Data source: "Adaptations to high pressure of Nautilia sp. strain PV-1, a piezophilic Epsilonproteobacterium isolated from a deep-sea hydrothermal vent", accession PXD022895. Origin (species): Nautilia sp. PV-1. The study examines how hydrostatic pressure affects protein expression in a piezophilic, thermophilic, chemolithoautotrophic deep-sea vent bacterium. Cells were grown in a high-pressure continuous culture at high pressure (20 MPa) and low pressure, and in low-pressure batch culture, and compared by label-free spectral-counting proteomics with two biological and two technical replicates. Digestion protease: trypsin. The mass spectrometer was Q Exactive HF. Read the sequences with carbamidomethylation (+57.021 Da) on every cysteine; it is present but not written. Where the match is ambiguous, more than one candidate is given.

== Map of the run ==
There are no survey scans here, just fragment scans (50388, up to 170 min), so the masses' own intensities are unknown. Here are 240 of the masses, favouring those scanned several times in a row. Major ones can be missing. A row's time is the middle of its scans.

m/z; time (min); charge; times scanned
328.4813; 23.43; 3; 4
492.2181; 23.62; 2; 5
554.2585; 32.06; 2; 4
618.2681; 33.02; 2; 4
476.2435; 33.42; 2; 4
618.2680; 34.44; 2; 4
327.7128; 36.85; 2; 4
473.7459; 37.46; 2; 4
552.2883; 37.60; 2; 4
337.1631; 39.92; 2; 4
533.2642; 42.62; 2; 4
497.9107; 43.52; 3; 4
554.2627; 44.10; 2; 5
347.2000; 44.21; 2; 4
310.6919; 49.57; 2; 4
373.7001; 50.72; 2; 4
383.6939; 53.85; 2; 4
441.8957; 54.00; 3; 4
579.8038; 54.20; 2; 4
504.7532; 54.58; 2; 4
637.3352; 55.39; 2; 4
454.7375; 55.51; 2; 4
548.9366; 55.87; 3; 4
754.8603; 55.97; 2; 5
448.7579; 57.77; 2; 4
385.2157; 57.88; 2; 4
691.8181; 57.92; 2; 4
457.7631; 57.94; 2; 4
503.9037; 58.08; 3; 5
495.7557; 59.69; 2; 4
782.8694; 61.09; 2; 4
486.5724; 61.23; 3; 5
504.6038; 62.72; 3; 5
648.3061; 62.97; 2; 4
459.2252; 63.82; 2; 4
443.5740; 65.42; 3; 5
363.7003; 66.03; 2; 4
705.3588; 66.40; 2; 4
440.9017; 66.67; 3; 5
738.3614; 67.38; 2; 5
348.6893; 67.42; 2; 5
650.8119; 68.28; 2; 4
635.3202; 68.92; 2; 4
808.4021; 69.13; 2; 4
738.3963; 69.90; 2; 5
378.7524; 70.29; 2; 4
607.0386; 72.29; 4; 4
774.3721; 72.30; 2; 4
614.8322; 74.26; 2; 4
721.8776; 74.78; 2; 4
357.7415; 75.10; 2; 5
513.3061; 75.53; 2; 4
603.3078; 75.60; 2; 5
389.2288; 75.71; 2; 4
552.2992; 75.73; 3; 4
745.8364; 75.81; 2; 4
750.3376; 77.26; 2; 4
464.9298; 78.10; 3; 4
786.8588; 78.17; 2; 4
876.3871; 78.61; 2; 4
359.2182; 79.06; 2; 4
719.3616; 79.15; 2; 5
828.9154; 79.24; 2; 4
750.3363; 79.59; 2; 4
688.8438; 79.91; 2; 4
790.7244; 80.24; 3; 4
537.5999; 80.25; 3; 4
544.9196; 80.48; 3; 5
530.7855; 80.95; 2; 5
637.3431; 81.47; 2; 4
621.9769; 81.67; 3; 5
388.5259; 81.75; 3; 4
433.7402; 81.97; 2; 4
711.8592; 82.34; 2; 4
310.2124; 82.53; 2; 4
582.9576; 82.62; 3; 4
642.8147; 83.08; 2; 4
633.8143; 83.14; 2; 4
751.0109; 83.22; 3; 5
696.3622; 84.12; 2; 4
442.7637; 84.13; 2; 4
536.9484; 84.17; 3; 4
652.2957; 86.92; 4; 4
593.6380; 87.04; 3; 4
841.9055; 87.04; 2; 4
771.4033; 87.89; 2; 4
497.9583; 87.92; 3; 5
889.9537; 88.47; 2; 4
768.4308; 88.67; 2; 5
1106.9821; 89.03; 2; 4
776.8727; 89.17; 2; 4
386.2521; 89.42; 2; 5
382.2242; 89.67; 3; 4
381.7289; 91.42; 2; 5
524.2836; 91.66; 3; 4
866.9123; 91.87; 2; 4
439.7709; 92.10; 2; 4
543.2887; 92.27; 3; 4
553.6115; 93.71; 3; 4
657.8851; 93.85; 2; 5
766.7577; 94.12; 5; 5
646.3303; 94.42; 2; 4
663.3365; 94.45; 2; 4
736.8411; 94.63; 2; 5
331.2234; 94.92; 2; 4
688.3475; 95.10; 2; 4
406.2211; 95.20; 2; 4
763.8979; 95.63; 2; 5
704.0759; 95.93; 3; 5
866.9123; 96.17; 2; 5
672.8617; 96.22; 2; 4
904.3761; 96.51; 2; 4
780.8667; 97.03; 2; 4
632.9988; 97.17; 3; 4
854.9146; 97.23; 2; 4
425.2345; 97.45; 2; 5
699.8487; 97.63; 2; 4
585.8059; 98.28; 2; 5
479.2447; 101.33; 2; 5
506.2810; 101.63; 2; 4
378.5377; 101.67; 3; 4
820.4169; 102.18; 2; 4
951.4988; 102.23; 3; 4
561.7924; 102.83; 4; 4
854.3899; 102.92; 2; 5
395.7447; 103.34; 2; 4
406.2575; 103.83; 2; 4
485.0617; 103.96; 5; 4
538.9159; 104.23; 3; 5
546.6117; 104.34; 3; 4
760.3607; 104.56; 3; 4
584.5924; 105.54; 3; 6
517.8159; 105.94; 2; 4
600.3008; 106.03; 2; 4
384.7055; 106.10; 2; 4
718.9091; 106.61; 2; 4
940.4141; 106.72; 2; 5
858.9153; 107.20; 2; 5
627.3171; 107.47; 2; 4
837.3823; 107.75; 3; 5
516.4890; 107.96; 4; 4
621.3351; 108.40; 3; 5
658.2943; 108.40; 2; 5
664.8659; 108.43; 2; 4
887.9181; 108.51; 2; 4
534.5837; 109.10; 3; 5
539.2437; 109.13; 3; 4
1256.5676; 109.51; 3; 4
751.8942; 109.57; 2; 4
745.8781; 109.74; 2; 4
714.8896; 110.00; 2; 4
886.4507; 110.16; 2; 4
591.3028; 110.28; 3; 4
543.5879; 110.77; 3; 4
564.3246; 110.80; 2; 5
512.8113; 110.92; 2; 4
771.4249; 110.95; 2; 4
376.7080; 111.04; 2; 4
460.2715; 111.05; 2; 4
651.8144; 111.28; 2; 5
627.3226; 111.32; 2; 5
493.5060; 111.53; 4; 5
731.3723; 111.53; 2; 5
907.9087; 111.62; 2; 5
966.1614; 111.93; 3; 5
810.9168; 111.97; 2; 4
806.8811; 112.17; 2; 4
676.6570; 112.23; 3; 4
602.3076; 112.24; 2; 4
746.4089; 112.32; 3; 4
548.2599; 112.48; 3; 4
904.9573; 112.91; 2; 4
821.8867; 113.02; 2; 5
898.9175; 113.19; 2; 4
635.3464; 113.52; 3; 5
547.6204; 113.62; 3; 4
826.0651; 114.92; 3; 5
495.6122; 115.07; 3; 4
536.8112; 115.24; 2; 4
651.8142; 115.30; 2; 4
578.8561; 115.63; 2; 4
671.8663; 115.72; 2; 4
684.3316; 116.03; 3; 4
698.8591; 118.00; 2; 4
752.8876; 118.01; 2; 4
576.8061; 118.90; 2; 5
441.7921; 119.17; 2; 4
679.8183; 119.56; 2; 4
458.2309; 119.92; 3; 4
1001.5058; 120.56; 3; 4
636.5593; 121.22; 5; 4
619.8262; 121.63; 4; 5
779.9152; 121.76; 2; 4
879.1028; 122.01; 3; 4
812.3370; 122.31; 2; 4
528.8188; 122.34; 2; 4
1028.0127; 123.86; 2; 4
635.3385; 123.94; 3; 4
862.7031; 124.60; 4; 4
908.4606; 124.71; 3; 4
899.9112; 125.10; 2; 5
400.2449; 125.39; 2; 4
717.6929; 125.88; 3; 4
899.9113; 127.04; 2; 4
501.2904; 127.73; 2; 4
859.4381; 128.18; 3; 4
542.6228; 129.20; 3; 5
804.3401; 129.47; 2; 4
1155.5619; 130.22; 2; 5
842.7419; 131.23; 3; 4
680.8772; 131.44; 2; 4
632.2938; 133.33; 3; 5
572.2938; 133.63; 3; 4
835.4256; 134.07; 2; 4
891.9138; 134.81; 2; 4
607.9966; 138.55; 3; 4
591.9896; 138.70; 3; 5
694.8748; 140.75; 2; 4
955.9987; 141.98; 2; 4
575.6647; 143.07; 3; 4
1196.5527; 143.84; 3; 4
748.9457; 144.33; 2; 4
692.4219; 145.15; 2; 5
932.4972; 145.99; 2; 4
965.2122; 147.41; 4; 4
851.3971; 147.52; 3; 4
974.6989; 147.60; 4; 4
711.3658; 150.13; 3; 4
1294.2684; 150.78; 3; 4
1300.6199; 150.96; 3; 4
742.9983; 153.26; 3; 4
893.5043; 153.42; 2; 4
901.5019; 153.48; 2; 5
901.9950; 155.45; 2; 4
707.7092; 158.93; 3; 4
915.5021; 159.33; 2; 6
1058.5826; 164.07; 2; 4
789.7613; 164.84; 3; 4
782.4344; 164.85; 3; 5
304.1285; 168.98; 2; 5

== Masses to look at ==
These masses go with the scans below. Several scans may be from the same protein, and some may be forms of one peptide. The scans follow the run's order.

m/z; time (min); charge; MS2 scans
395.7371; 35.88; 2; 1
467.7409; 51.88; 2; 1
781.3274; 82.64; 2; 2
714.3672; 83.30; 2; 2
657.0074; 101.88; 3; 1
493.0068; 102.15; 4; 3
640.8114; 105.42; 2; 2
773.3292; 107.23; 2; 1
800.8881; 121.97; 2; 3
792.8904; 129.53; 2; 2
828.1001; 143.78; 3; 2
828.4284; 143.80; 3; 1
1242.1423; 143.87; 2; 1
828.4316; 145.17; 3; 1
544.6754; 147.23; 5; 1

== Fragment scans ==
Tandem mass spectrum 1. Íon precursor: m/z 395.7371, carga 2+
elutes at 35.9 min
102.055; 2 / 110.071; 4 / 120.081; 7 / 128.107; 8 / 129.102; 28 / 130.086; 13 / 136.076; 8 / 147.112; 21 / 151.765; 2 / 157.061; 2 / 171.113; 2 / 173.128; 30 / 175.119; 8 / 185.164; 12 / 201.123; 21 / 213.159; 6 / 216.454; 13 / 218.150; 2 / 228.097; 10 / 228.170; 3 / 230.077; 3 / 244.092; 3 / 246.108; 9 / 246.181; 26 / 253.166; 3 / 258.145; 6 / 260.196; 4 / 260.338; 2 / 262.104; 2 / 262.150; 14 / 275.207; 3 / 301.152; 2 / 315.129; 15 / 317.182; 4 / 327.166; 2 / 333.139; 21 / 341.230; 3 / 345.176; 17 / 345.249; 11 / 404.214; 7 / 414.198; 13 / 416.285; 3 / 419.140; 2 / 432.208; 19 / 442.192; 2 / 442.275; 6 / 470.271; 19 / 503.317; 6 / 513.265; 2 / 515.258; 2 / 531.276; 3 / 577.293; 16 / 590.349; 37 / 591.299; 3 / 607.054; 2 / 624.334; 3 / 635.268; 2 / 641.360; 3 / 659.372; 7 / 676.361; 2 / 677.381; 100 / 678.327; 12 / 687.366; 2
Rank 1: ISSSAVVK - almost certain
Peak labels:
102.055; 2 (?) / 110.071; 4 (?) / 120.081; 7 (?) / 128.107; 8 (?) / 129.102; 28 (y1-18) / 130.086; 13 (y1-17) / 136.076; 8 (?) / 147.112; 21 (y1) / 151.765; 2 (?) / 157.061; 2 (?) / 171.113; 2 (internal AV) / 173.128; 30 (a2) / 175.119; 8 (?) / 185.164; 12 (?) / 201.123; 21 (b2) / 213.159; 6 (?) / 216.454; 13 (?) / 218.150; 2 (?) / 228.097; 10 (internal SSA-18) / 228.170; 3 (y2-18) / 230.077; 3 (?) / 244.092; 3 (internal SSS-18) / 246.108; 9 (internal SSA) / 246.181; 26 (y2) / 253.166; 3 (?) / 258.145; 6 (internal SAV) / 260.196; 4 (?) / 260.338; 2 (?) / 262.104; 2 (internal SSS) / 262.150; 14 (?) / 275.207; 3 (?) / 301.152; 2 (?) / 315.129; 15 (?) / 317.182; 4 (?) / 327.166; 2 (?) / 333.139; 21 (internal SSSA) / 341.230; 3 (?) / 345.176; 17 (internal SSAV) / 345.249; 11 (y3) / 404.214; 7 (?) / 414.198; 13 (?) / 416.285; 3 (y4) / 419.140; 2 (?) / 432.208; 19 (?) / 442.192; 2 (?) / 442.275; 6 (?) / 470.271; 19 (?) / 503.317; 6 (y5) / 513.265; 2 (?) / 515.258; 2 (?) / 531.276; 3 (?) / 577.293; 16 (?) / 590.349; 37 (y6) / 591.299; 3 (?) / 607.054; 2 (?) / 624.334; 3 (?) / 635.268; 2 (?) / 641.360; 3 (?) / 659.372; 7 (y7-18) / 676.361; 2 (?) / 677.381; 100 (y7) / 678.327; 12 (?) / 687.366; 2 (?)

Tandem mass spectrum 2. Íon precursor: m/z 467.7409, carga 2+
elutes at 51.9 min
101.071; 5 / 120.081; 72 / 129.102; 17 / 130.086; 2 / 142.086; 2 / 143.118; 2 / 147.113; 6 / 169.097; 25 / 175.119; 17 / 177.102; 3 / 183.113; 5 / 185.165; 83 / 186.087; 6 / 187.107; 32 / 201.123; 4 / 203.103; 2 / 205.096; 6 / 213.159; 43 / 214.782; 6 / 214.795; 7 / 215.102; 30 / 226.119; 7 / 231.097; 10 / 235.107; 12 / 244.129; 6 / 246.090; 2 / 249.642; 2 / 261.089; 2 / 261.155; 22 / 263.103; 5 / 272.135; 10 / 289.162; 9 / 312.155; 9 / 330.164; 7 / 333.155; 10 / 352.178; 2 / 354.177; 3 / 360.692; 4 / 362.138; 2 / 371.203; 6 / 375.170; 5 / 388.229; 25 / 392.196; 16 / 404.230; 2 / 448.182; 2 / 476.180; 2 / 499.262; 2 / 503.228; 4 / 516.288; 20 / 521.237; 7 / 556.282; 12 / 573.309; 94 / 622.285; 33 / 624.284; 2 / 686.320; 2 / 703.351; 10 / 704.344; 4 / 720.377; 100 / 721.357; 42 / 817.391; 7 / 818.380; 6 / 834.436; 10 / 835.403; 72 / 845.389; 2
Rank 1: VDFGQVNR - almost certain
Peak labels:
101.071; 5 (Imm-Q) / 120.081; 72 (Imm-F) / 129.102; 17 (?) / 130.086; 2 (?) / 142.086; 2 (?) / 143.118; 2 (?) / 147.113; 6 (?) / 169.097; 25 (?) / 175.119; 17 (y1) / 177.102; 3 (internal FG-28) / 183.113; 5 (?) / 185.165; 83 (?) / 186.087; 6 (internal GQ) / 187.107; 32 (a2) / 201.123; 4 (?) / 203.103; 2 (?) / 205.096; 6 (internal FG) / 213.159; 43 (?) / 214.782; 6 (?) / 214.795; 7 (?) / 215.102; 30 (b2) / 226.119; 7 (?) / 231.097; 10 (?) / 235.107; 12 (internal DF-28) / 244.129; 6 (?) / 246.090; 2 (?) / 249.642; 2 (?) / 261.089; 2 (?) / 261.155; 22 (?) / 263.103; 5 (internal DF) / 272.135; 10 (y2-17) / 289.162; 9 (y2) / 312.155; 9 (?) / 330.164; 7 (?) / 333.155; 10 (internal FGQ) / 352.178; 2 (y6-17(2+)) / 354.177; 3 (?) / 360.692; 4 (y6(2+)) / 362.138; 2 (?) / 371.203; 6 (y3-17) / 375.170; 5 (?) / 388.229; 25 (y3) / 392.196; 16 (?) / 404.230; 2 (?) / 448.182; 2 (internal DFGQ) / 476.180; 2 (?) / 499.262; 2 (y4-17) / 503.228; 4 (?) / 516.288; 20 (y4) / 521.237; 7 (?) / 556.282; 12 (y5-17) / 573.309; 94 (y5) / 622.285; 33 (?) / 624.284; 2 (?) / 686.320; 2 (?) / 703.351; 10 (y6-17) / 704.344; 4 (?) / 720.377; 100 (y6) / 721.357; 42 (?) / 817.391; 7 (y7-18) / 818.380; 6 (y7-17) / 834.436; 10 (?) / 835.403; 72 (y7) / 845.389; 2 (?)
Probable second peptide in the scan: VLVTEMNK (2+, m/z 467.26): y1 147.113, b2 213.159, y2 261.155, y3 392.196, y4 521.237, y5 622.285, y6 721.357, y7 834.436

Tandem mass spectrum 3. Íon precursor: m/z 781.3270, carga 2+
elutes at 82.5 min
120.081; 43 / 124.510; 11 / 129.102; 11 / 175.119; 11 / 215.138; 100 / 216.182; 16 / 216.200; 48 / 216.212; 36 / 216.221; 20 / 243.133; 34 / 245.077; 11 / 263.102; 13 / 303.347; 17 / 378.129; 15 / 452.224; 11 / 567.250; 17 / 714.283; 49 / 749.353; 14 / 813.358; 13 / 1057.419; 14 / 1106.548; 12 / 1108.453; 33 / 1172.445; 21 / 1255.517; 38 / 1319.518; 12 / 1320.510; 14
Rank 1: EIFDDEVM(ox)DNYR - almost certain
Peak labels:
120.081; 43 (Imm-F) / 124.510; 11 (?) / 129.102; 11 (?) / 175.119; 11 (y1) / 215.138; 100 (a2) / 216.182; 16 (?) / 216.200; 48 (?) / 216.212; 36 (?) / 216.221; 20 (?) / 243.133; 34 (b2) / 245.077; 11 (internal DE) / 263.102; 13 (internal FD) / 303.347; 17 (?) / 378.129; 15 (internal FDD) / 452.224; 11 (y3) / 567.250; 17 (y4) / 714.283; 49 (y5) / 749.353; 14 (y6-64) / 813.358; 13 (y6) / 1057.419; 14 (y8) / 1106.548; 12 (?) / 1108.453; 33 (y9-64) / 1172.445; 21 (y9) / 1255.517; 38 (y10-64) / 1319.518; 12 (y10) / 1320.510; 14 (y10+i)

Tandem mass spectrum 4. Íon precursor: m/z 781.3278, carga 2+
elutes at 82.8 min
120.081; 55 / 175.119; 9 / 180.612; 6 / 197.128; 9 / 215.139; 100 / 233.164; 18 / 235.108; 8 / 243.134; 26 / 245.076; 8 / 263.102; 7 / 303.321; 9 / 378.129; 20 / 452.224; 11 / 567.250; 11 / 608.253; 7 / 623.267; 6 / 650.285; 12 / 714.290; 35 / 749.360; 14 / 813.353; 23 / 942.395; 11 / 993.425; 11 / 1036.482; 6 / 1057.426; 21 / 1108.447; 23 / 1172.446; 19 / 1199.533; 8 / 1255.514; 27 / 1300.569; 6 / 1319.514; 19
Same precursor as scan 3 and at about the same time. Shared peaks include that scan's y1, y3, y4, y5, y6, y8, y9 and y10.
Rank 1: EIFDDEVM(ox)DNYR - almost certain
Peak labels:
120.081; 55 (Imm-F) / 175.119; 9 (y1) / 180.612; 6 (?) / 197.128; 9 (?) / 215.139; 100 (a2) / 233.164; 18 (?) / 235.108; 8 (internal FD-28) / 243.134; 26 (b2) / 245.076; 8 (internal DE) / 263.102; 7 (internal FD) / 303.321; 9 (?) / 378.129; 20 (internal FDD) / 452.224; 11 (y3) / 567.250; 11 (y4) / 608.253; 7 (?) / 623.267; 6 (?) / 650.285; 12 (y5-64) / 714.290; 35 (y5) / 749.360; 14 (y6-64) / 813.353; 23 (y6) / 942.395; 11 (y7) / 993.425; 11 (y8-64) / 1036.482; 6 (?) / 1057.426; 21 (y8) / 1108.447; 23 (y9-64) / 1172.446; 19 (y9) / 1199.533; 8 (?) / 1255.514; 27 (y10-64) / 1300.569; 6 (?) / 1319.514; 19 (y10)

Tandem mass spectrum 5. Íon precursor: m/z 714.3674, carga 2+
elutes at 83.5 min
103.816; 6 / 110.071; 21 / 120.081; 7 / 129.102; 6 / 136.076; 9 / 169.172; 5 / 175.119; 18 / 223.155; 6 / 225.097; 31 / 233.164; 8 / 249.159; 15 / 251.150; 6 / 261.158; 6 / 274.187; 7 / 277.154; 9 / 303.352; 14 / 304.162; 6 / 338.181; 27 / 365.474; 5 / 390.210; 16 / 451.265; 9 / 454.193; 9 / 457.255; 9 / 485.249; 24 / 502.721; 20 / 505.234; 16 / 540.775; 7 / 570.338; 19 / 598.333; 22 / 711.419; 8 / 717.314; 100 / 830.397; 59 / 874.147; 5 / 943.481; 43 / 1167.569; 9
Rank 1: no peptide assigned

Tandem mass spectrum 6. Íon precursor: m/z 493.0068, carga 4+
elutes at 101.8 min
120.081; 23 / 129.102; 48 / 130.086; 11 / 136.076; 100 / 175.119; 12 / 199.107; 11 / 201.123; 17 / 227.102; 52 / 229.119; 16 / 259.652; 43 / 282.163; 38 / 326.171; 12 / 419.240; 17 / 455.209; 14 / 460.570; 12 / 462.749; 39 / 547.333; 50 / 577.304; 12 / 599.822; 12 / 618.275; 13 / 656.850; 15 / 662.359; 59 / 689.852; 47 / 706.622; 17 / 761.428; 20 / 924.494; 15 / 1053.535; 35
Rank 1: LKDAYPEVEYVDKFPR - almost certain
Peak labels:
120.081; 23 (Imm-F) / 129.102; 48 (?) / 130.086; 11 (?) / 136.076; 100 (Imm-Y) / 175.119; 12 (y1) / 199.107; 11 (internal PE-28) / 201.123; 17 (internal EV-28) / 227.102; 52 (internal PE) / 229.119; 16 (internal EV) / 259.652; 43 (?) / 282.163; 38 (?) / 326.171; 12 (internal PEV) / 419.240; 17 (y3) / 455.209; 14 (internal PEVE) / 460.570; 12 (?) / 462.749; 39 (y7(2+)) / 547.333; 50 (y4) / 577.304; 12 (?) / 599.822; 12 (?) / 618.275; 13 (internal PEVEY) / 656.850; 15 (?) / 662.359; 59 (y5) / 689.852; 47 (y11(2+)) / 706.622; 17 (?) / 761.428; 20 (y6) / 924.494; 15 (y7) / 1053.535; 35 (y8)

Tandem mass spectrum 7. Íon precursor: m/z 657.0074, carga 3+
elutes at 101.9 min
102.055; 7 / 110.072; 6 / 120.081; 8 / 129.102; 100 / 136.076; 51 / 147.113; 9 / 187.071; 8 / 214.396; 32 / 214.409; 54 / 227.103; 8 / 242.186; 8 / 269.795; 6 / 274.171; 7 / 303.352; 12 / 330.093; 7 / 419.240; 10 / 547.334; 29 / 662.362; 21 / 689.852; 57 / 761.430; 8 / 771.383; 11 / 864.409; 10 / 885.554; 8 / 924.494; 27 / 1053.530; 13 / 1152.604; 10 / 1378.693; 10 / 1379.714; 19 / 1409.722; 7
The same neutral mass as scan 6, in a different charge state and at about the same time. Shared peaks include that scan's y3, y4, y5, y6, y7, y8 and y11(2+).
Rank 1: LKDAYPEVEYVDKFPR - almost certain
Peak labels:
102.055; 7 (Imm-E) / 110.072; 6 (?) / 120.081; 8 (Imm-F) / 129.102; 100 (?) / 136.076; 51 (Imm-Y) / 147.113; 9 (?) / 187.071; 8 (internal DA) / 214.396; 32 (?) / 214.409; 54 (?) / 227.103; 8 (internal PE) / 242.186; 8 (b2) / 269.795; 6 (?) / 274.171; 7 (y4(2+)) / 303.352; 12 (?) / 330.093; 7 (?) / 419.240; 10 (y3) / 547.334; 29 (y4) / 662.362; 21 (y5) / 689.852; 57 (y11(2+)) / 761.430; 8 (y6) / 771.383; 11 (y12(2+)) / 864.409; 10 (y14(2+)) / 885.554; 8 (?) / 924.494; 27 (y7) / 1053.530; 13 (y8) / 1152.604; 10 (y9) / 1378.693; 10 (y11) / 1379.714; 19 (?) / 1409.722; 7 (?)

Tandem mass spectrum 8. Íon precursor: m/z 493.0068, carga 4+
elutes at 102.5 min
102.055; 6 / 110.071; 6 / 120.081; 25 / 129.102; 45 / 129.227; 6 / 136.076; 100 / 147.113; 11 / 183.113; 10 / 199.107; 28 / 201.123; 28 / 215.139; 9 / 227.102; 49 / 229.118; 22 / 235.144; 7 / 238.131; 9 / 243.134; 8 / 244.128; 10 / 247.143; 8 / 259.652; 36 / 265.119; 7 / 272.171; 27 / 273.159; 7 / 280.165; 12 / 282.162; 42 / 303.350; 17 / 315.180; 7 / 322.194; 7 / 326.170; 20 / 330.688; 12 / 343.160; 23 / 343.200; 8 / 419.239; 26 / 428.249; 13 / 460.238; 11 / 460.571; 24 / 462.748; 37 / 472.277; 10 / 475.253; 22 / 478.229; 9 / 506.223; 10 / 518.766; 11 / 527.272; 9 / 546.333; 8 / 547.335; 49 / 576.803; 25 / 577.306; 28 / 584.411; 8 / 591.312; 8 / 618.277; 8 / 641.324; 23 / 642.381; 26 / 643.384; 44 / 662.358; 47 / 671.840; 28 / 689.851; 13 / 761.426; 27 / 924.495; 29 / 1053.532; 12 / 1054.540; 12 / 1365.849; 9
The same precursor as scan 6. Shared peaks include scan 6's y3, y4, y5, y6, y7, y7(2+), y8 and y11(2+).
Rank 1: LKDAYPEVEYVDKFPR - almost certain
Peak labels:
102.055; 6 (Imm-E) / 110.071; 6 (?) / 120.081; 25 (Imm-F) / 129.102; 45 (?) / 129.227; 6 (?) / 136.076; 100 (Imm-Y) / 147.113; 11 (?) / 183.113; 10 (?) / 199.107; 28 (internal PE-28) / 201.123; 28 (internal EV-28) / 215.139; 9 (?) / 227.102; 49 (internal PE) / 229.118; 22 (internal EV) / 235.144; 7 (?) / 238.131; 9 (?) / 243.134; 8 (?) / 244.128; 10 (internal KD) / 247.143; 8 (?) / 259.652; 36 (?) / 265.119; 7 (?) / 272.171; 27 (y2) / 273.159; 7 (?) / 280.165; 12 (?) / 282.162; 42 (?) / 303.350; 17 (?) / 315.180; 7 (?) / 322.194; 7 (?) / 326.170; 20 (internal PEV) / 330.688; 12 (?) / 343.160; 23 (?) / 343.200; 8 (?) / 419.239; 26 (y3) / 428.249; 13 (b4) / 460.238; 11 (y11(3+)) / 460.571; 24 (?) / 462.748; 37 (y7(2+)) / 472.277; 10 (?) / 475.253; 22 (?) / 478.229; 9 (internal KDAY) / 506.223; 10 (?) / 518.766; 11 (?) / 527.272; 9 (y8(2+)) / 546.333; 8 (?) / 547.335; 49 (y4) / 576.803; 25 (y9(2+)) / 577.306; 28 (y9(2+)+i) / 584.411; 8 (?) / 591.312; 8 (b5) / 618.277; 8 (internal PEVEY) / 641.324; 23 (y10(2+)) / 642.381; 26 (?) / 643.384; 44 (?) / 662.358; 47 (y5) / 671.840; 28 (?) / 689.851; 13 (y11(2+)) / 761.426; 27 (y6) / 924.495; 29 (y7) / 1053.532; 12 (y8) / 1054.540; 12 (y8+i) / 1365.849; 9 (?)

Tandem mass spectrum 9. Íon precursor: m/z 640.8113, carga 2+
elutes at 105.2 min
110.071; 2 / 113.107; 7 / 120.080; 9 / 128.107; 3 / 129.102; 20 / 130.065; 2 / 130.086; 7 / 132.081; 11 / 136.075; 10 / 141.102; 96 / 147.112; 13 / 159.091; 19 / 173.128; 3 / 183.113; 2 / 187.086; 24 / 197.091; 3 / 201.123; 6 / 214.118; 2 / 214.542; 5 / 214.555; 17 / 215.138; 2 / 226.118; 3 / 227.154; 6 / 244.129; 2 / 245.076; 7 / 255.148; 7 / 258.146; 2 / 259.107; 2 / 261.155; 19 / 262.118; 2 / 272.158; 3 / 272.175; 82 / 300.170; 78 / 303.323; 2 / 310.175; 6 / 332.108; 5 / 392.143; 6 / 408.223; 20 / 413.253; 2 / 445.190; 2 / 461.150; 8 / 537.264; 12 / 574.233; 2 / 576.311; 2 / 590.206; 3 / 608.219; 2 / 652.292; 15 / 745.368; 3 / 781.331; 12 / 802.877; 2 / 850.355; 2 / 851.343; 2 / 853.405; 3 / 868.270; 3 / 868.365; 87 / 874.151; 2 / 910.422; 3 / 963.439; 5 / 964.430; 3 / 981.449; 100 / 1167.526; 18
Rank 1: IWISEDEFNK - almost certain
Peak labels:
110.071; 2 (?) / 113.107; 7 (?) / 120.080; 9 (Imm-F) / 128.107; 3 (?) / 129.102; 20 (y1-18) / 130.065; 2 (?) / 130.086; 7 (y1-17) / 132.081; 11 (?) / 136.075; 10 (?) / 141.102; 96 (?) / 147.112; 13 (y1) / 159.091; 19 (Imm-W) / 173.128; 3 (internal IS-28) / 183.113; 2 (internal IS-18) / 187.086; 24 (?) / 197.091; 3 (?) / 201.123; 6 (internal IS) / 214.118; 2 (?) / 214.542; 5 (?) / 214.555; 17 (?) / 215.138; 2 (?) / 226.118; 3 (?) / 227.154; 6 (?) / 244.129; 2 (y2-17) / 245.076; 7 (internal ED) / 255.148; 7 (?) / 258.146; 2 (?) / 259.107; 2 (?) / 261.155; 19 (y2) / 262.118; 2 (internal FN) / 272.158; 3 (?) / 272.175; 82 (a2) / 300.170; 78 (b2) / 303.323; 2 (?) / 310.175; 6 (?) / 332.108; 5 (internal SED) / 392.143; 6 (internal DEF) / 408.223; 20 (y3) / 413.253; 2 (b3) / 445.190; 2 (internal ISED) / 461.150; 8 (internal SEDE) / 537.264; 12 (y4) / 574.233; 2 (?) / 576.311; 2 (?) / 590.206; 3 (?) / 608.219; 2 (?) / 652.292; 15 (y5) / 745.368; 3 (?) / 781.331; 12 (y6) / 802.877; 2 (?) / 850.355; 2 (y7-18) / 851.343; 2 (y7-17) / 853.405; 3 (?) / 868.270; 3 (?) / 868.365; 87 (y7) / 874.151; 2 (?) / 910.422; 3 (?) / 963.439; 5 (y8-18) / 964.430; 3 (y8-17) / 981.449; 100 (y8) / 1167.526; 18 (y9)

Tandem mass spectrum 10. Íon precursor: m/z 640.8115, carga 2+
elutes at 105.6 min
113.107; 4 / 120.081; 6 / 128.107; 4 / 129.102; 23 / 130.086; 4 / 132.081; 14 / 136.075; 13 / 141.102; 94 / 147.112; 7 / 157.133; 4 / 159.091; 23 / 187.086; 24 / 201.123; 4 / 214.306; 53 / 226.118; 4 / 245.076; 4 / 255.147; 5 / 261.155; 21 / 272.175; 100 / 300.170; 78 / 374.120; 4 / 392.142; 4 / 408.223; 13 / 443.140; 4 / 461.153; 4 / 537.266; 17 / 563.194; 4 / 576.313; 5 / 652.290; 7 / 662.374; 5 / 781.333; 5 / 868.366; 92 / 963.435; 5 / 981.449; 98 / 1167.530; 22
Same precursor as scan 9 and at about the same time. The peaks in common include that scan's y2, y3, y4, y5, y6, y7, y8 and y9.
Rank 1: IWISEDEFNK - almost certain
Peak labels:
113.107; 4 (?) / 120.081; 6 (Imm-F) / 128.107; 4 (?) / 129.102; 23 (y1-18) / 130.086; 4 (y1-17) / 132.081; 14 (?) / 136.075; 13 (?) / 141.102; 94 (?) / 147.112; 7 (y1) / 157.133; 4 (?) / 159.091; 23 (Imm-W) / 187.086; 24 (?) / 201.123; 4 (internal IS) / 214.306; 53 (?) / 226.118; 4 (?) / 245.076; 4 (internal ED) / 255.147; 5 (?) / 261.155; 21 (y2) / 272.175; 100 (a2) / 300.170; 78 (b2) / 374.120; 4 (internal EDE) / 392.142; 4 (internal DEF) / 408.223; 13 (y3) / 443.140; 4 (?) / 461.153; 4 (internal SEDE) / 537.266; 17 (y4) / 563.194; 4 (?) / 576.313; 5 (?) / 652.290; 7 (y5) / 662.374; 5 (?) / 781.333; 5 (y6) / 868.366; 92 (y7) / 963.435; 5 (y8-18) / 981.449; 98 (y8) / 1167.530; 22 (y9)

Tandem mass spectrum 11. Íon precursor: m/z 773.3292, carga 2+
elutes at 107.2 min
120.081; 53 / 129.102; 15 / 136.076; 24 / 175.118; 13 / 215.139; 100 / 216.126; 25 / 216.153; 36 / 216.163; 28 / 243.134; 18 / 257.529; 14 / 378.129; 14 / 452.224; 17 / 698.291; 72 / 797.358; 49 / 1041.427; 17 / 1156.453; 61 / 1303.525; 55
Relative to scan 3, this peptide measures about 16.00 Da lighter. The peaks in common include that scan's b2, y1 and y3. Shifted by that mass: that scan's y5 to 698.291, y6 to 797.358, y8 to 1041.427, y9 to 1156.453, y10 to 1303.525.
Rank 1: EIFDDEVMDNYR - almost certain
Peak labels:
120.081; 53 (Imm-F) / 129.102; 15 (?) / 136.076; 24 (Imm-Y) / 175.118; 13 (y1) / 215.139; 100 (a2) / 216.126; 25 (?) / 216.153; 36 (?) / 216.163; 28 (?) / 243.134; 18 (b2) / 257.529; 14 (?) / 378.129; 14 (internal FDD) / 452.224; 17 (y3) / 698.291; 72 (y5) / 797.358; 49 (y6) / 1041.427; 17 (y8) / 1156.453; 61 (y9) / 1303.525; 55 (y10)

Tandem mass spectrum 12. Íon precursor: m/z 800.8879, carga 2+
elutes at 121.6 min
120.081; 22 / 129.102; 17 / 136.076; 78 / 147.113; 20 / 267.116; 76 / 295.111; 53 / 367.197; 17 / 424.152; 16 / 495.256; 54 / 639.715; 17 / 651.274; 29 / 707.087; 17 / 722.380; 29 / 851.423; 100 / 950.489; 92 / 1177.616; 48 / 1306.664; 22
Rank 1: M(ox)FENLVENIQGYK - almost certain
Peak labels:
120.081; 22 (Imm-F) / 129.102; 17 (y1-18) / 136.076; 78 (Imm-Y) / 147.113; 20 (y1) / 267.116; 76 (a2) / 295.111; 53 (b2) / 367.197; 17 (y3) / 424.152; 16 (b3) / 495.256; 54 (y4) / 639.715; 17 (?) / 651.274; 29 (b5) / 707.087; 17 (?) / 722.380; 29 (y6) / 851.423; 100 (y7) / 950.489; 92 (y8) / 1177.616; 48 (y10) / 1306.664; 22 (y11)

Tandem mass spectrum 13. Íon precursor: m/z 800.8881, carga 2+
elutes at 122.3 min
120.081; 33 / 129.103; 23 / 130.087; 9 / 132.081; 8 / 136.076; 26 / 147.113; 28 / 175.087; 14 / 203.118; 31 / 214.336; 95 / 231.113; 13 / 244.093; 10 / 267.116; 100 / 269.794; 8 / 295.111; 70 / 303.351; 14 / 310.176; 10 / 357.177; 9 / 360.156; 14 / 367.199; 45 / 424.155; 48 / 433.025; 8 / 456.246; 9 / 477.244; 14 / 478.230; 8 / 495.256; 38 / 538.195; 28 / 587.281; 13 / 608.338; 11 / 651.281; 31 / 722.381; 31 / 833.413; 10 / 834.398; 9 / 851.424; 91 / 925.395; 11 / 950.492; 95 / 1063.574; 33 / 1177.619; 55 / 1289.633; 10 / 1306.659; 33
The same precursor as scan 12. Shared peaks include scan 12's y1, y3, y4, y6, y7, y8, y10 and y11.
Rank 1: M(ox)FENLVENIQGYK - almost certain
Peak labels:
120.081; 33 (Imm-F) / 129.103; 23 (y1-18) / 130.087; 9 (y1-17) / 132.081; 8 (?) / 136.076; 26 (Imm-Y) / 147.113; 28 (y1) / 175.087; 14 (?) / 203.118; 31 (?) / 214.336; 95 (?) / 231.113; 13 (b2-64) / 244.093; 10 (internal EN) / 267.116; 100 (a2) / 269.794; 8 (?) / 295.111; 70 (b2) / 303.351; 14 (?) / 310.176; 10 (y2) / 357.177; 9 (internal ENL) / 360.156; 14 (b3-64) / 367.199; 45 (y3) / 424.155; 48 (b3) / 433.025; 8 (?) / 456.246; 9 (internal ENLV) / 477.244; 14 (y4-18) / 478.230; 8 (y4-17) / 495.256; 38 (y4) / 538.195; 28 (b4) / 587.281; 13 (b5-64) / 608.338; 11 (y5) / 651.281; 31 (b5) / 722.381; 31 (y6) / 833.413; 10 (y7-18) / 834.398; 9 (y7-17) / 851.424; 91 (y7) / 925.395; 11 (?) / 950.492; 95 (y8) / 1063.574; 33 (y9) / 1177.619; 55 (y10) / 1289.633; 10 (y11-17) / 1306.659; 33 (y11)

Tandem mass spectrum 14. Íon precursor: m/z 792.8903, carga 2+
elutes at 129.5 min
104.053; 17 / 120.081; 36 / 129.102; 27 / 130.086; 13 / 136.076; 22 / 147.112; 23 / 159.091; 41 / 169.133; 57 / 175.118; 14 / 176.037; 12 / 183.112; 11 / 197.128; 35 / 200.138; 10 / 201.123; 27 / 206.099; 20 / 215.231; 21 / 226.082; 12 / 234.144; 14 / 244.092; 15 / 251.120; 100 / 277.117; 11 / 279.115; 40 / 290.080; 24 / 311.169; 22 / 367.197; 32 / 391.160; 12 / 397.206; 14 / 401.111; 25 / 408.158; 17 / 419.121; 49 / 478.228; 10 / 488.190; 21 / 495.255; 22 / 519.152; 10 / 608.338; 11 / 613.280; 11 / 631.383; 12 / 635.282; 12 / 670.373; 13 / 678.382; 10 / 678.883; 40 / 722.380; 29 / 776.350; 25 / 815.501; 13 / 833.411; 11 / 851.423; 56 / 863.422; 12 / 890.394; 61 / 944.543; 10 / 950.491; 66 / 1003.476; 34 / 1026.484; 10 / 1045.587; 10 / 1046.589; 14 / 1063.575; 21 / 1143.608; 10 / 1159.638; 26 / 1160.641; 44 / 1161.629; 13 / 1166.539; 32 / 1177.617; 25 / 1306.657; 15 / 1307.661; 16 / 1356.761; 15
Compared with scan 12, the neutral mass is about 16.00 Da lighter. The peaks in common include that scan's y1, y3, y4, y6, y7, y8, y10 and y11. Shifted by that mass: that scan's b2 to 279.115, b3 to 408.158, b5 to 635.282.
Rank 1: MFENLVENIQGYK - almost certain
Peak labels:
104.053; 17 (Imm-M) / 120.081; 36 (Imm-F) / 129.102; 27 (y1-18) / 130.086; 13 (y1-17) / 136.076; 22 (Imm-Y) / 147.112; 23 (y1) / 159.091; 41 (?) / 169.133; 57 (?) / 175.118; 14 (?) / 176.037; 12 (?) / 183.112; 11 (?) / 197.128; 35 (?) / 200.138; 10 (?) / 201.123; 27 (?) / 206.099; 20 (?) / 215.231; 21 (?) / 226.082; 12 (?) / 234.144; 14 (?) / 244.092; 15 (?) / 251.120; 100 (a2) / 277.117; 11 (?) / 279.115; 40 (b2) / 290.080; 24 (?) / 311.169; 22 (?) / 367.197; 32 (y3) / 391.160; 12 (internal FEN) / 397.206; 14 (?) / 401.111; 25 (?) / 408.158; 17 (b3) / 419.121; 49 (?) / 478.228; 10 (y4-17) / 488.190; 21 (?) / 495.255; 22 (y4) / 519.152; 10 (?) / 608.338; 11 (y5) / 613.280; 11 (?) / 631.383; 12 (?) / 635.282; 12 (b5) / 670.373; 13 (?) / 678.382; 10 (?) / 678.883; 40 (?) / 722.380; 29 (y6) / 776.350; 25 (?) / 815.501; 13 (?) / 833.411; 11 (y7-18) / 851.423; 56 (y7) / 863.422; 12 (?) / 890.394; 61 (?) / 944.543; 10 (?) / 950.491; 66 (y8) / 1003.476; 34 (?) / 1026.484; 10 (?) / 1045.587; 10 (?) / 1046.589; 14 (?) / 1063.575; 21 (y9) / 1143.608; 10 (?) / 1159.638; 26 (?) / 1160.641; 44 (?) / 1161.629; 13 (?) / 1166.539; 32 (?) / 1177.617; 25 (y10) / 1306.657; 15 (y11) / 1307.661; 16 (y11+i) / 1356.761; 15 (?)

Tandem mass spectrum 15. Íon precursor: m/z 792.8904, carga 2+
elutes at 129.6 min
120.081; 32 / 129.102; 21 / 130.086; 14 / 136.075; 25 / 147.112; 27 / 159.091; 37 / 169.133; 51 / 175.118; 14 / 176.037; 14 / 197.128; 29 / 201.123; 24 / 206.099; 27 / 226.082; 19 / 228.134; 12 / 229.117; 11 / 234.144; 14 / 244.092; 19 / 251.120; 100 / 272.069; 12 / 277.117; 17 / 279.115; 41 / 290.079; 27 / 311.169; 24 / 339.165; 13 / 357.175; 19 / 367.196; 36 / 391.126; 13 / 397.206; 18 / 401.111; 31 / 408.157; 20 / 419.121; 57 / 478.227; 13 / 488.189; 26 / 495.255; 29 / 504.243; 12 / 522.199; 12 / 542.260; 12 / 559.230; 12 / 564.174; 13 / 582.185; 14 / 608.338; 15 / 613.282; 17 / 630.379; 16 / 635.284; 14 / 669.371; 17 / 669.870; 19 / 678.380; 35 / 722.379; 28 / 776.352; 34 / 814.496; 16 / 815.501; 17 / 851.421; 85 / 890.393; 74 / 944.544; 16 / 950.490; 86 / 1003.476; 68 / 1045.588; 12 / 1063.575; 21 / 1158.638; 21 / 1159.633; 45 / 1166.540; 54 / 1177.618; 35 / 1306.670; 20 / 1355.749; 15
Same precursor as scan 14 and at about the same time. The peaks in common include scan 14's y4, y5, y6, y7, y8, y9, y10 and y11.
Rank 1: MFENLVENIQGYK - almost certain
Peak labels:
120.081; 32 (Imm-F) / 129.102; 21 (y1-18) / 130.086; 14 (y1-17) / 136.075; 25 (Imm-Y) / 147.112; 27 (y1) / 159.091; 37 (?) / 169.133; 51 (?) / 175.118; 14 (?) / 176.037; 14 (?) / 197.128; 29 (?) / 201.123; 24 (internal VE-28) / 206.099; 27 (?) / 226.082; 19 (internal EN-18) / 228.134; 12 (internal NL) / 229.117; 11 (internal VE) / 234.144; 14 (?) / 244.092; 19 (internal EN) / 251.120; 100 (a2) / 272.069; 12 (?) / 277.117; 17 (internal FE) / 279.115; 41 (b2) / 290.079; 27 (?) / 311.169; 24 (?) / 339.165; 13 (internal ENL-18) / 357.175; 19 (internal ENL) / 367.196; 36 (y3) / 391.126; 13 (?) / 397.206; 18 (?) / 401.111; 31 (?) / 408.157; 20 (b3) / 419.121; 57 (?) / 478.227; 13 (y4-17) / 488.189; 26 (?) / 495.255; 29 (y4) / 504.243; 12 (internal FENL) / 522.199; 12 (b4) / 542.260; 12 (?) / 559.230; 12 (?) / 564.174; 13 (?) / 582.185; 14 (?) / 608.338; 15 (y5) / 613.282; 17 (?) / 630.379; 16 (?) / 635.284; 14 (b5) / 669.371; 17 (?) / 669.870; 19 (?) / 678.380; 35 (?) / 722.379; 28 (y6) / 776.352; 34 (?) / 814.496; 16 (?) / 815.501; 17 (?) / 851.421; 85 (y7) / 890.393; 74 (?) / 944.544; 16 (?) / 950.490; 86 (y8) / 1003.476; 68 (?) / 1045.588; 12 (?) / 1063.575; 21 (y9) / 1158.638; 21 (?) / 1159.633; 45 (?) / 1166.540; 54 (?) / 1177.618; 35 (y10) / 1306.670; 20 (y11) / 1355.749; 15 (?)

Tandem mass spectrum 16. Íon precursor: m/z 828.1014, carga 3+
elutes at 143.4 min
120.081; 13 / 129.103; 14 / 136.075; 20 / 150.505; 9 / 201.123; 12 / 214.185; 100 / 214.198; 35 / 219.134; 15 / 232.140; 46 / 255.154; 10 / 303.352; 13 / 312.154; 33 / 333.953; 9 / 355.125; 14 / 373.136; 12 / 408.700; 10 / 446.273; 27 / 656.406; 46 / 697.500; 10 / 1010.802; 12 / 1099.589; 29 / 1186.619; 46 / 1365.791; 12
Rank 1: EGADVGGGASILGVLSGTNGNPITIGR - about even
Peak labels:
120.081; 13 (?) / 129.103; 14 (?) / 136.075; 20 (?) / 150.505; 9 (?) / 201.123; 12 (internal SI) / 214.185; 100 (?) / 214.198; 35 (?) / 219.134; 15 (?) / 232.140; 46 (y2) / 255.154; 10 (?) / 303.352; 13 (?) / 312.154; 33 (?) / 333.953; 9 (?) / 355.125; 14 (b4-18) / 373.136; 12 (b4) / 408.700; 10 (?) / 446.273; 27 (y4) / 656.406; 46 (y6) / 697.500; 10 (?) / 1010.802; 12 (?) / 1099.589; 29 (y11) / 1186.619; 46 (y12) / 1365.791; 12 (?)

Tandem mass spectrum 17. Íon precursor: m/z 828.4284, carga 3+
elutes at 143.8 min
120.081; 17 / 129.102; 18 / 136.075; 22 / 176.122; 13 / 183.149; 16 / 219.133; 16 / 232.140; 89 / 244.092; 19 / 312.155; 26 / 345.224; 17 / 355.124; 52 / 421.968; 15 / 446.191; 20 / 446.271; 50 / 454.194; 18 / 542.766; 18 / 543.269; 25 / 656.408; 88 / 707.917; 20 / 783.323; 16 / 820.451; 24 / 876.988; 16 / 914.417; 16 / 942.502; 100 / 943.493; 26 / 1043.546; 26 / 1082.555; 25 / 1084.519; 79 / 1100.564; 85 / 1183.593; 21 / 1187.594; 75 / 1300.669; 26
Rank 1: EGADVGGGASILGVLSGTN(deam)GNPITIGR - more likely than not; or EGADVGGGASILGVLSGTNGN(deam)PITIGR - less likely
Peak labels (top candidate):
120.081; 17 (?) / 129.102; 18 (?) / 136.075; 22 (?) / 176.122; 13 (?) / 183.149; 16 (?) / 219.133; 16 (?) / 232.140; 89 (y2) / 244.092; 19 (internal GAD) / 312.155; 26 (?) / 345.224; 17 (y3) / 355.124; 52 (b4-18) / 421.968; 15 (?) / 446.191; 20 (?) / 446.271; 50 (y4) / 454.194; 18 (b5-18) / 542.766; 18 (?) / 543.269; 25 (?) / 656.408; 88 (y6) / 707.917; 20 (?) / 783.323; 16 (b10-18) / 820.451; 24 (?) / 876.988; 16 (?) / 914.417; 16 (b11) / 942.502; 100 (y9) / 943.493; 26 (?) / 1043.546; 26 (y10) / 1082.555; 25 (y11-18) / 1084.519; 79 (b13) / 1100.564; 85 (y11) / 1183.593; 21 (b14) / 1187.594; 75 (y12) / 1300.669; 26 (?)

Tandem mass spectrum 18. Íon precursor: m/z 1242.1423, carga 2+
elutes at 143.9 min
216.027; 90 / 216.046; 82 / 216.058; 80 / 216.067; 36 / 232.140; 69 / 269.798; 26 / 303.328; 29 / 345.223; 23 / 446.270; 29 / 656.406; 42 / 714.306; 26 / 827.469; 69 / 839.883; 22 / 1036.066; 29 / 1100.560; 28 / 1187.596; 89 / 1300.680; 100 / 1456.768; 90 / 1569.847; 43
Rank 1: EGADVGGGASILGVLSGTN(deam)GNPITIGR - highly likely
Peak labels:
216.027; 90 (?) / 216.046; 82 (?) / 216.058; 80 (?) / 216.067; 36 (?) / 232.140; 69 (y2) / 269.798; 26 (?) / 303.328; 29 (?) / 345.223; 23 (y3) / 446.270; 29 (y4) / 656.406; 42 (y6) / 714.306; 26 (b9) / 827.469; 69 (y8) / 839.883; 22 (?) / 1036.066; 29 (?) / 1100.560; 28 (y11) / 1187.596; 89 (y12) / 1300.680; 100 (y13) / 1456.768; 90 (y15) / 1569.847; 43 (y16)

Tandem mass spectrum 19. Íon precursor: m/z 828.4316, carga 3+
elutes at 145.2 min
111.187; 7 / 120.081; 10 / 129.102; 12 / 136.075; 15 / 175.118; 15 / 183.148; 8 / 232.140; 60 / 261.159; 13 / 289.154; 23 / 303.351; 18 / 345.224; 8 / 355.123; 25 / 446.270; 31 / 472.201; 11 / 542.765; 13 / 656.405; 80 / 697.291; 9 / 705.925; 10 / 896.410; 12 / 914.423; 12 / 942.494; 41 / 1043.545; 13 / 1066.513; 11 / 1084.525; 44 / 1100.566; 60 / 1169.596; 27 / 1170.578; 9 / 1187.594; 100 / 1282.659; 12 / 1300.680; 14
The same neutral mass as scan 18, at another charge. The peaks in common include that scan's y2, y3, y4, y6, y11, y12 and y13.
Rank 1: EGADVGGGASILGVLSGTN(deam)GNPITIGR - more likely than not; or EGADVGGGASILGVLSGTNGN(deam)PITIGR - less likely
Peak labels (top candidate):
111.187; 7 (?) / 120.081; 10 (?) / 129.102; 12 (?) / 136.075; 15 (?) / 175.118; 15 (y1) / 183.148; 8 (?) / 232.140; 60 (y2) / 261.159; 13 (?) / 289.154; 23 (?) / 303.351; 18 (?) / 345.224; 8 (y3) / 355.123; 25 (b4-18) / 446.270; 31 (y4) / 472.201; 11 (b5) / 542.765; 13 (?) / 656.405; 80 (y6) / 697.291; 9 (?) / 705.925; 10 (?) / 896.410; 12 (b11-18) / 914.423; 12 (b11) / 942.494; 41 (y9) / 1043.545; 13 (y10) / 1066.513; 11 (b13-18) / 1084.525; 44 (b13) / 1100.566; 60 (y11) / 1169.596; 27 (y12-18) / 1170.578; 9 (y12-17) / 1187.594; 100 (y12) / 1282.659; 12 (y13-18) / 1300.680; 14 (y13)

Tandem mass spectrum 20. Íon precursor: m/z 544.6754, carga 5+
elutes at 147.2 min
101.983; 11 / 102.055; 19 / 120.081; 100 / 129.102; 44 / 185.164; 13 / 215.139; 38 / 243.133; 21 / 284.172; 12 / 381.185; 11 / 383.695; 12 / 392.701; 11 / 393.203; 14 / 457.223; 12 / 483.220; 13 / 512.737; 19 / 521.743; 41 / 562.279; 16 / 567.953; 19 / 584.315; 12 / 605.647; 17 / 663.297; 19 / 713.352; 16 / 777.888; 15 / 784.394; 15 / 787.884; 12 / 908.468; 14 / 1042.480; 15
Rank 1: EFVETALDLFGKDLVEEAEGDKHK - highly likely
Peak labels:
101.983; 11 (?) / 102.055; 19 (a1) / 120.081; 100 (Imm-F) / 129.102; 44 (y1-18) / 185.164; 13 (?) / 215.139; 38 (?) / 243.133; 21 (?) / 284.172; 12 (y2) / 381.185; 11 (y10(3+)) / 383.695; 12 (y7-18(2+)) / 392.701; 11 (y7(2+)) / 393.203; 14 (?) / 457.223; 12 (y8(2+)) / 483.220; 13 (?) / 512.737; 19 (y9-18(2+)) / 521.743; 41 (y9(2+)) / 562.279; 16 (?) / 567.953; 19 (y15(3+)) / 584.315; 12 (y5) / 605.647; 17 (y16(3+)) / 663.297; 19 (?) / 713.352; 16 (y6) / 777.888; 15 (y14(2+)) / 784.394; 15 (y7) / 787.884; 12 (?) / 908.468; 14 (?) / 1042.480; 15 (y9)

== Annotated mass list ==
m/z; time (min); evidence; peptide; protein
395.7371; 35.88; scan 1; ISSSAVVK; Tetrahydrodipicolinate N-succinyltransferase (B9L6I2)
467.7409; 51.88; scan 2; VDFGQVNR; Tetrahydrodipicolinate N-succinyltransferase (B9L6I2)
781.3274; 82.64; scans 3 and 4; EIFDDEVM(ox)DNYR; Tetrahydrodipicolinate N-succinyltransferase (B9L6I2)
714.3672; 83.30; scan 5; no label; -
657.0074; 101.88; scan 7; LKDAYPEVEYVDKFPR; Tetrahydrodipicolinate N-succinyltransferase (B9L6I2)
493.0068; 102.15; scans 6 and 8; LKDAYPEVEYVDKFPR; Tetrahydrodipicolinate N-succinyltransferase (B9L6I2)
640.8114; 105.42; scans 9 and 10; IWISEDEFNK; Tetrahydrodipicolinate N-succinyltransferase (B9L6I2)
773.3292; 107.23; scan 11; EIFDDEVMDNYR; Tetrahydrodipicolinate N-succinyltransferase (B9L6I2)
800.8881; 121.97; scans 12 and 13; M(ox)FENLVENIQGYK; Tetrahydrodipicolinate N-succinyltransferase (B9L6I2)
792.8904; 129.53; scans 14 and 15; MFENLVENIQGYK; Tetrahydrodipicolinate N-succinyltransferase (B9L6I2)
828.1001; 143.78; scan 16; EGADVGGGASILGVLSGTNGNPITIGR (uncertain); Tetrahydrodipicolinate N-succinyltransferase (B9L6I2), if the peptide is right
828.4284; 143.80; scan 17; EGADVGGGASILGVLSGTN(deam)GNPITIGR (site uncertain); Tetrahydrodipicolinate N-succinyltransferase (B9L6I2)
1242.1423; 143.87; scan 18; EGADVGGGASILGVLSGTN(deam)GNPITIGR; Tetrahydrodipicolinate N-succinyltransferase (B9L6I2)
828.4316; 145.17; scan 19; EGADVGGGASILGVLSGTN(deam)GNPITIGR (site uncertain); Tetrahydrodipicolinate N-succinyltransferase (B9L6I2)
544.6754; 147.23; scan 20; EFVETALDLFGKDLVEEAEGDKHK; Tetrahydrodipicolinate N-succinyltransferase (B9L6I2)

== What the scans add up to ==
- Scans 1, 2, 3, 4, 6, 7, 8, 9, 10, 11, 12, 13, 14, 15, 17, 18, 19 and 20: 8 peptides of Tetrahydrodipicolinate N-succinyltransferase (NAMH_1583, B9L6I2, Nautilia profundicola). These scans cover residues 1-13, 23-30, 78-101, 111-122, 189-204, 258-292 and 324-333 of its 387 residues. Scan 16 may belong here too.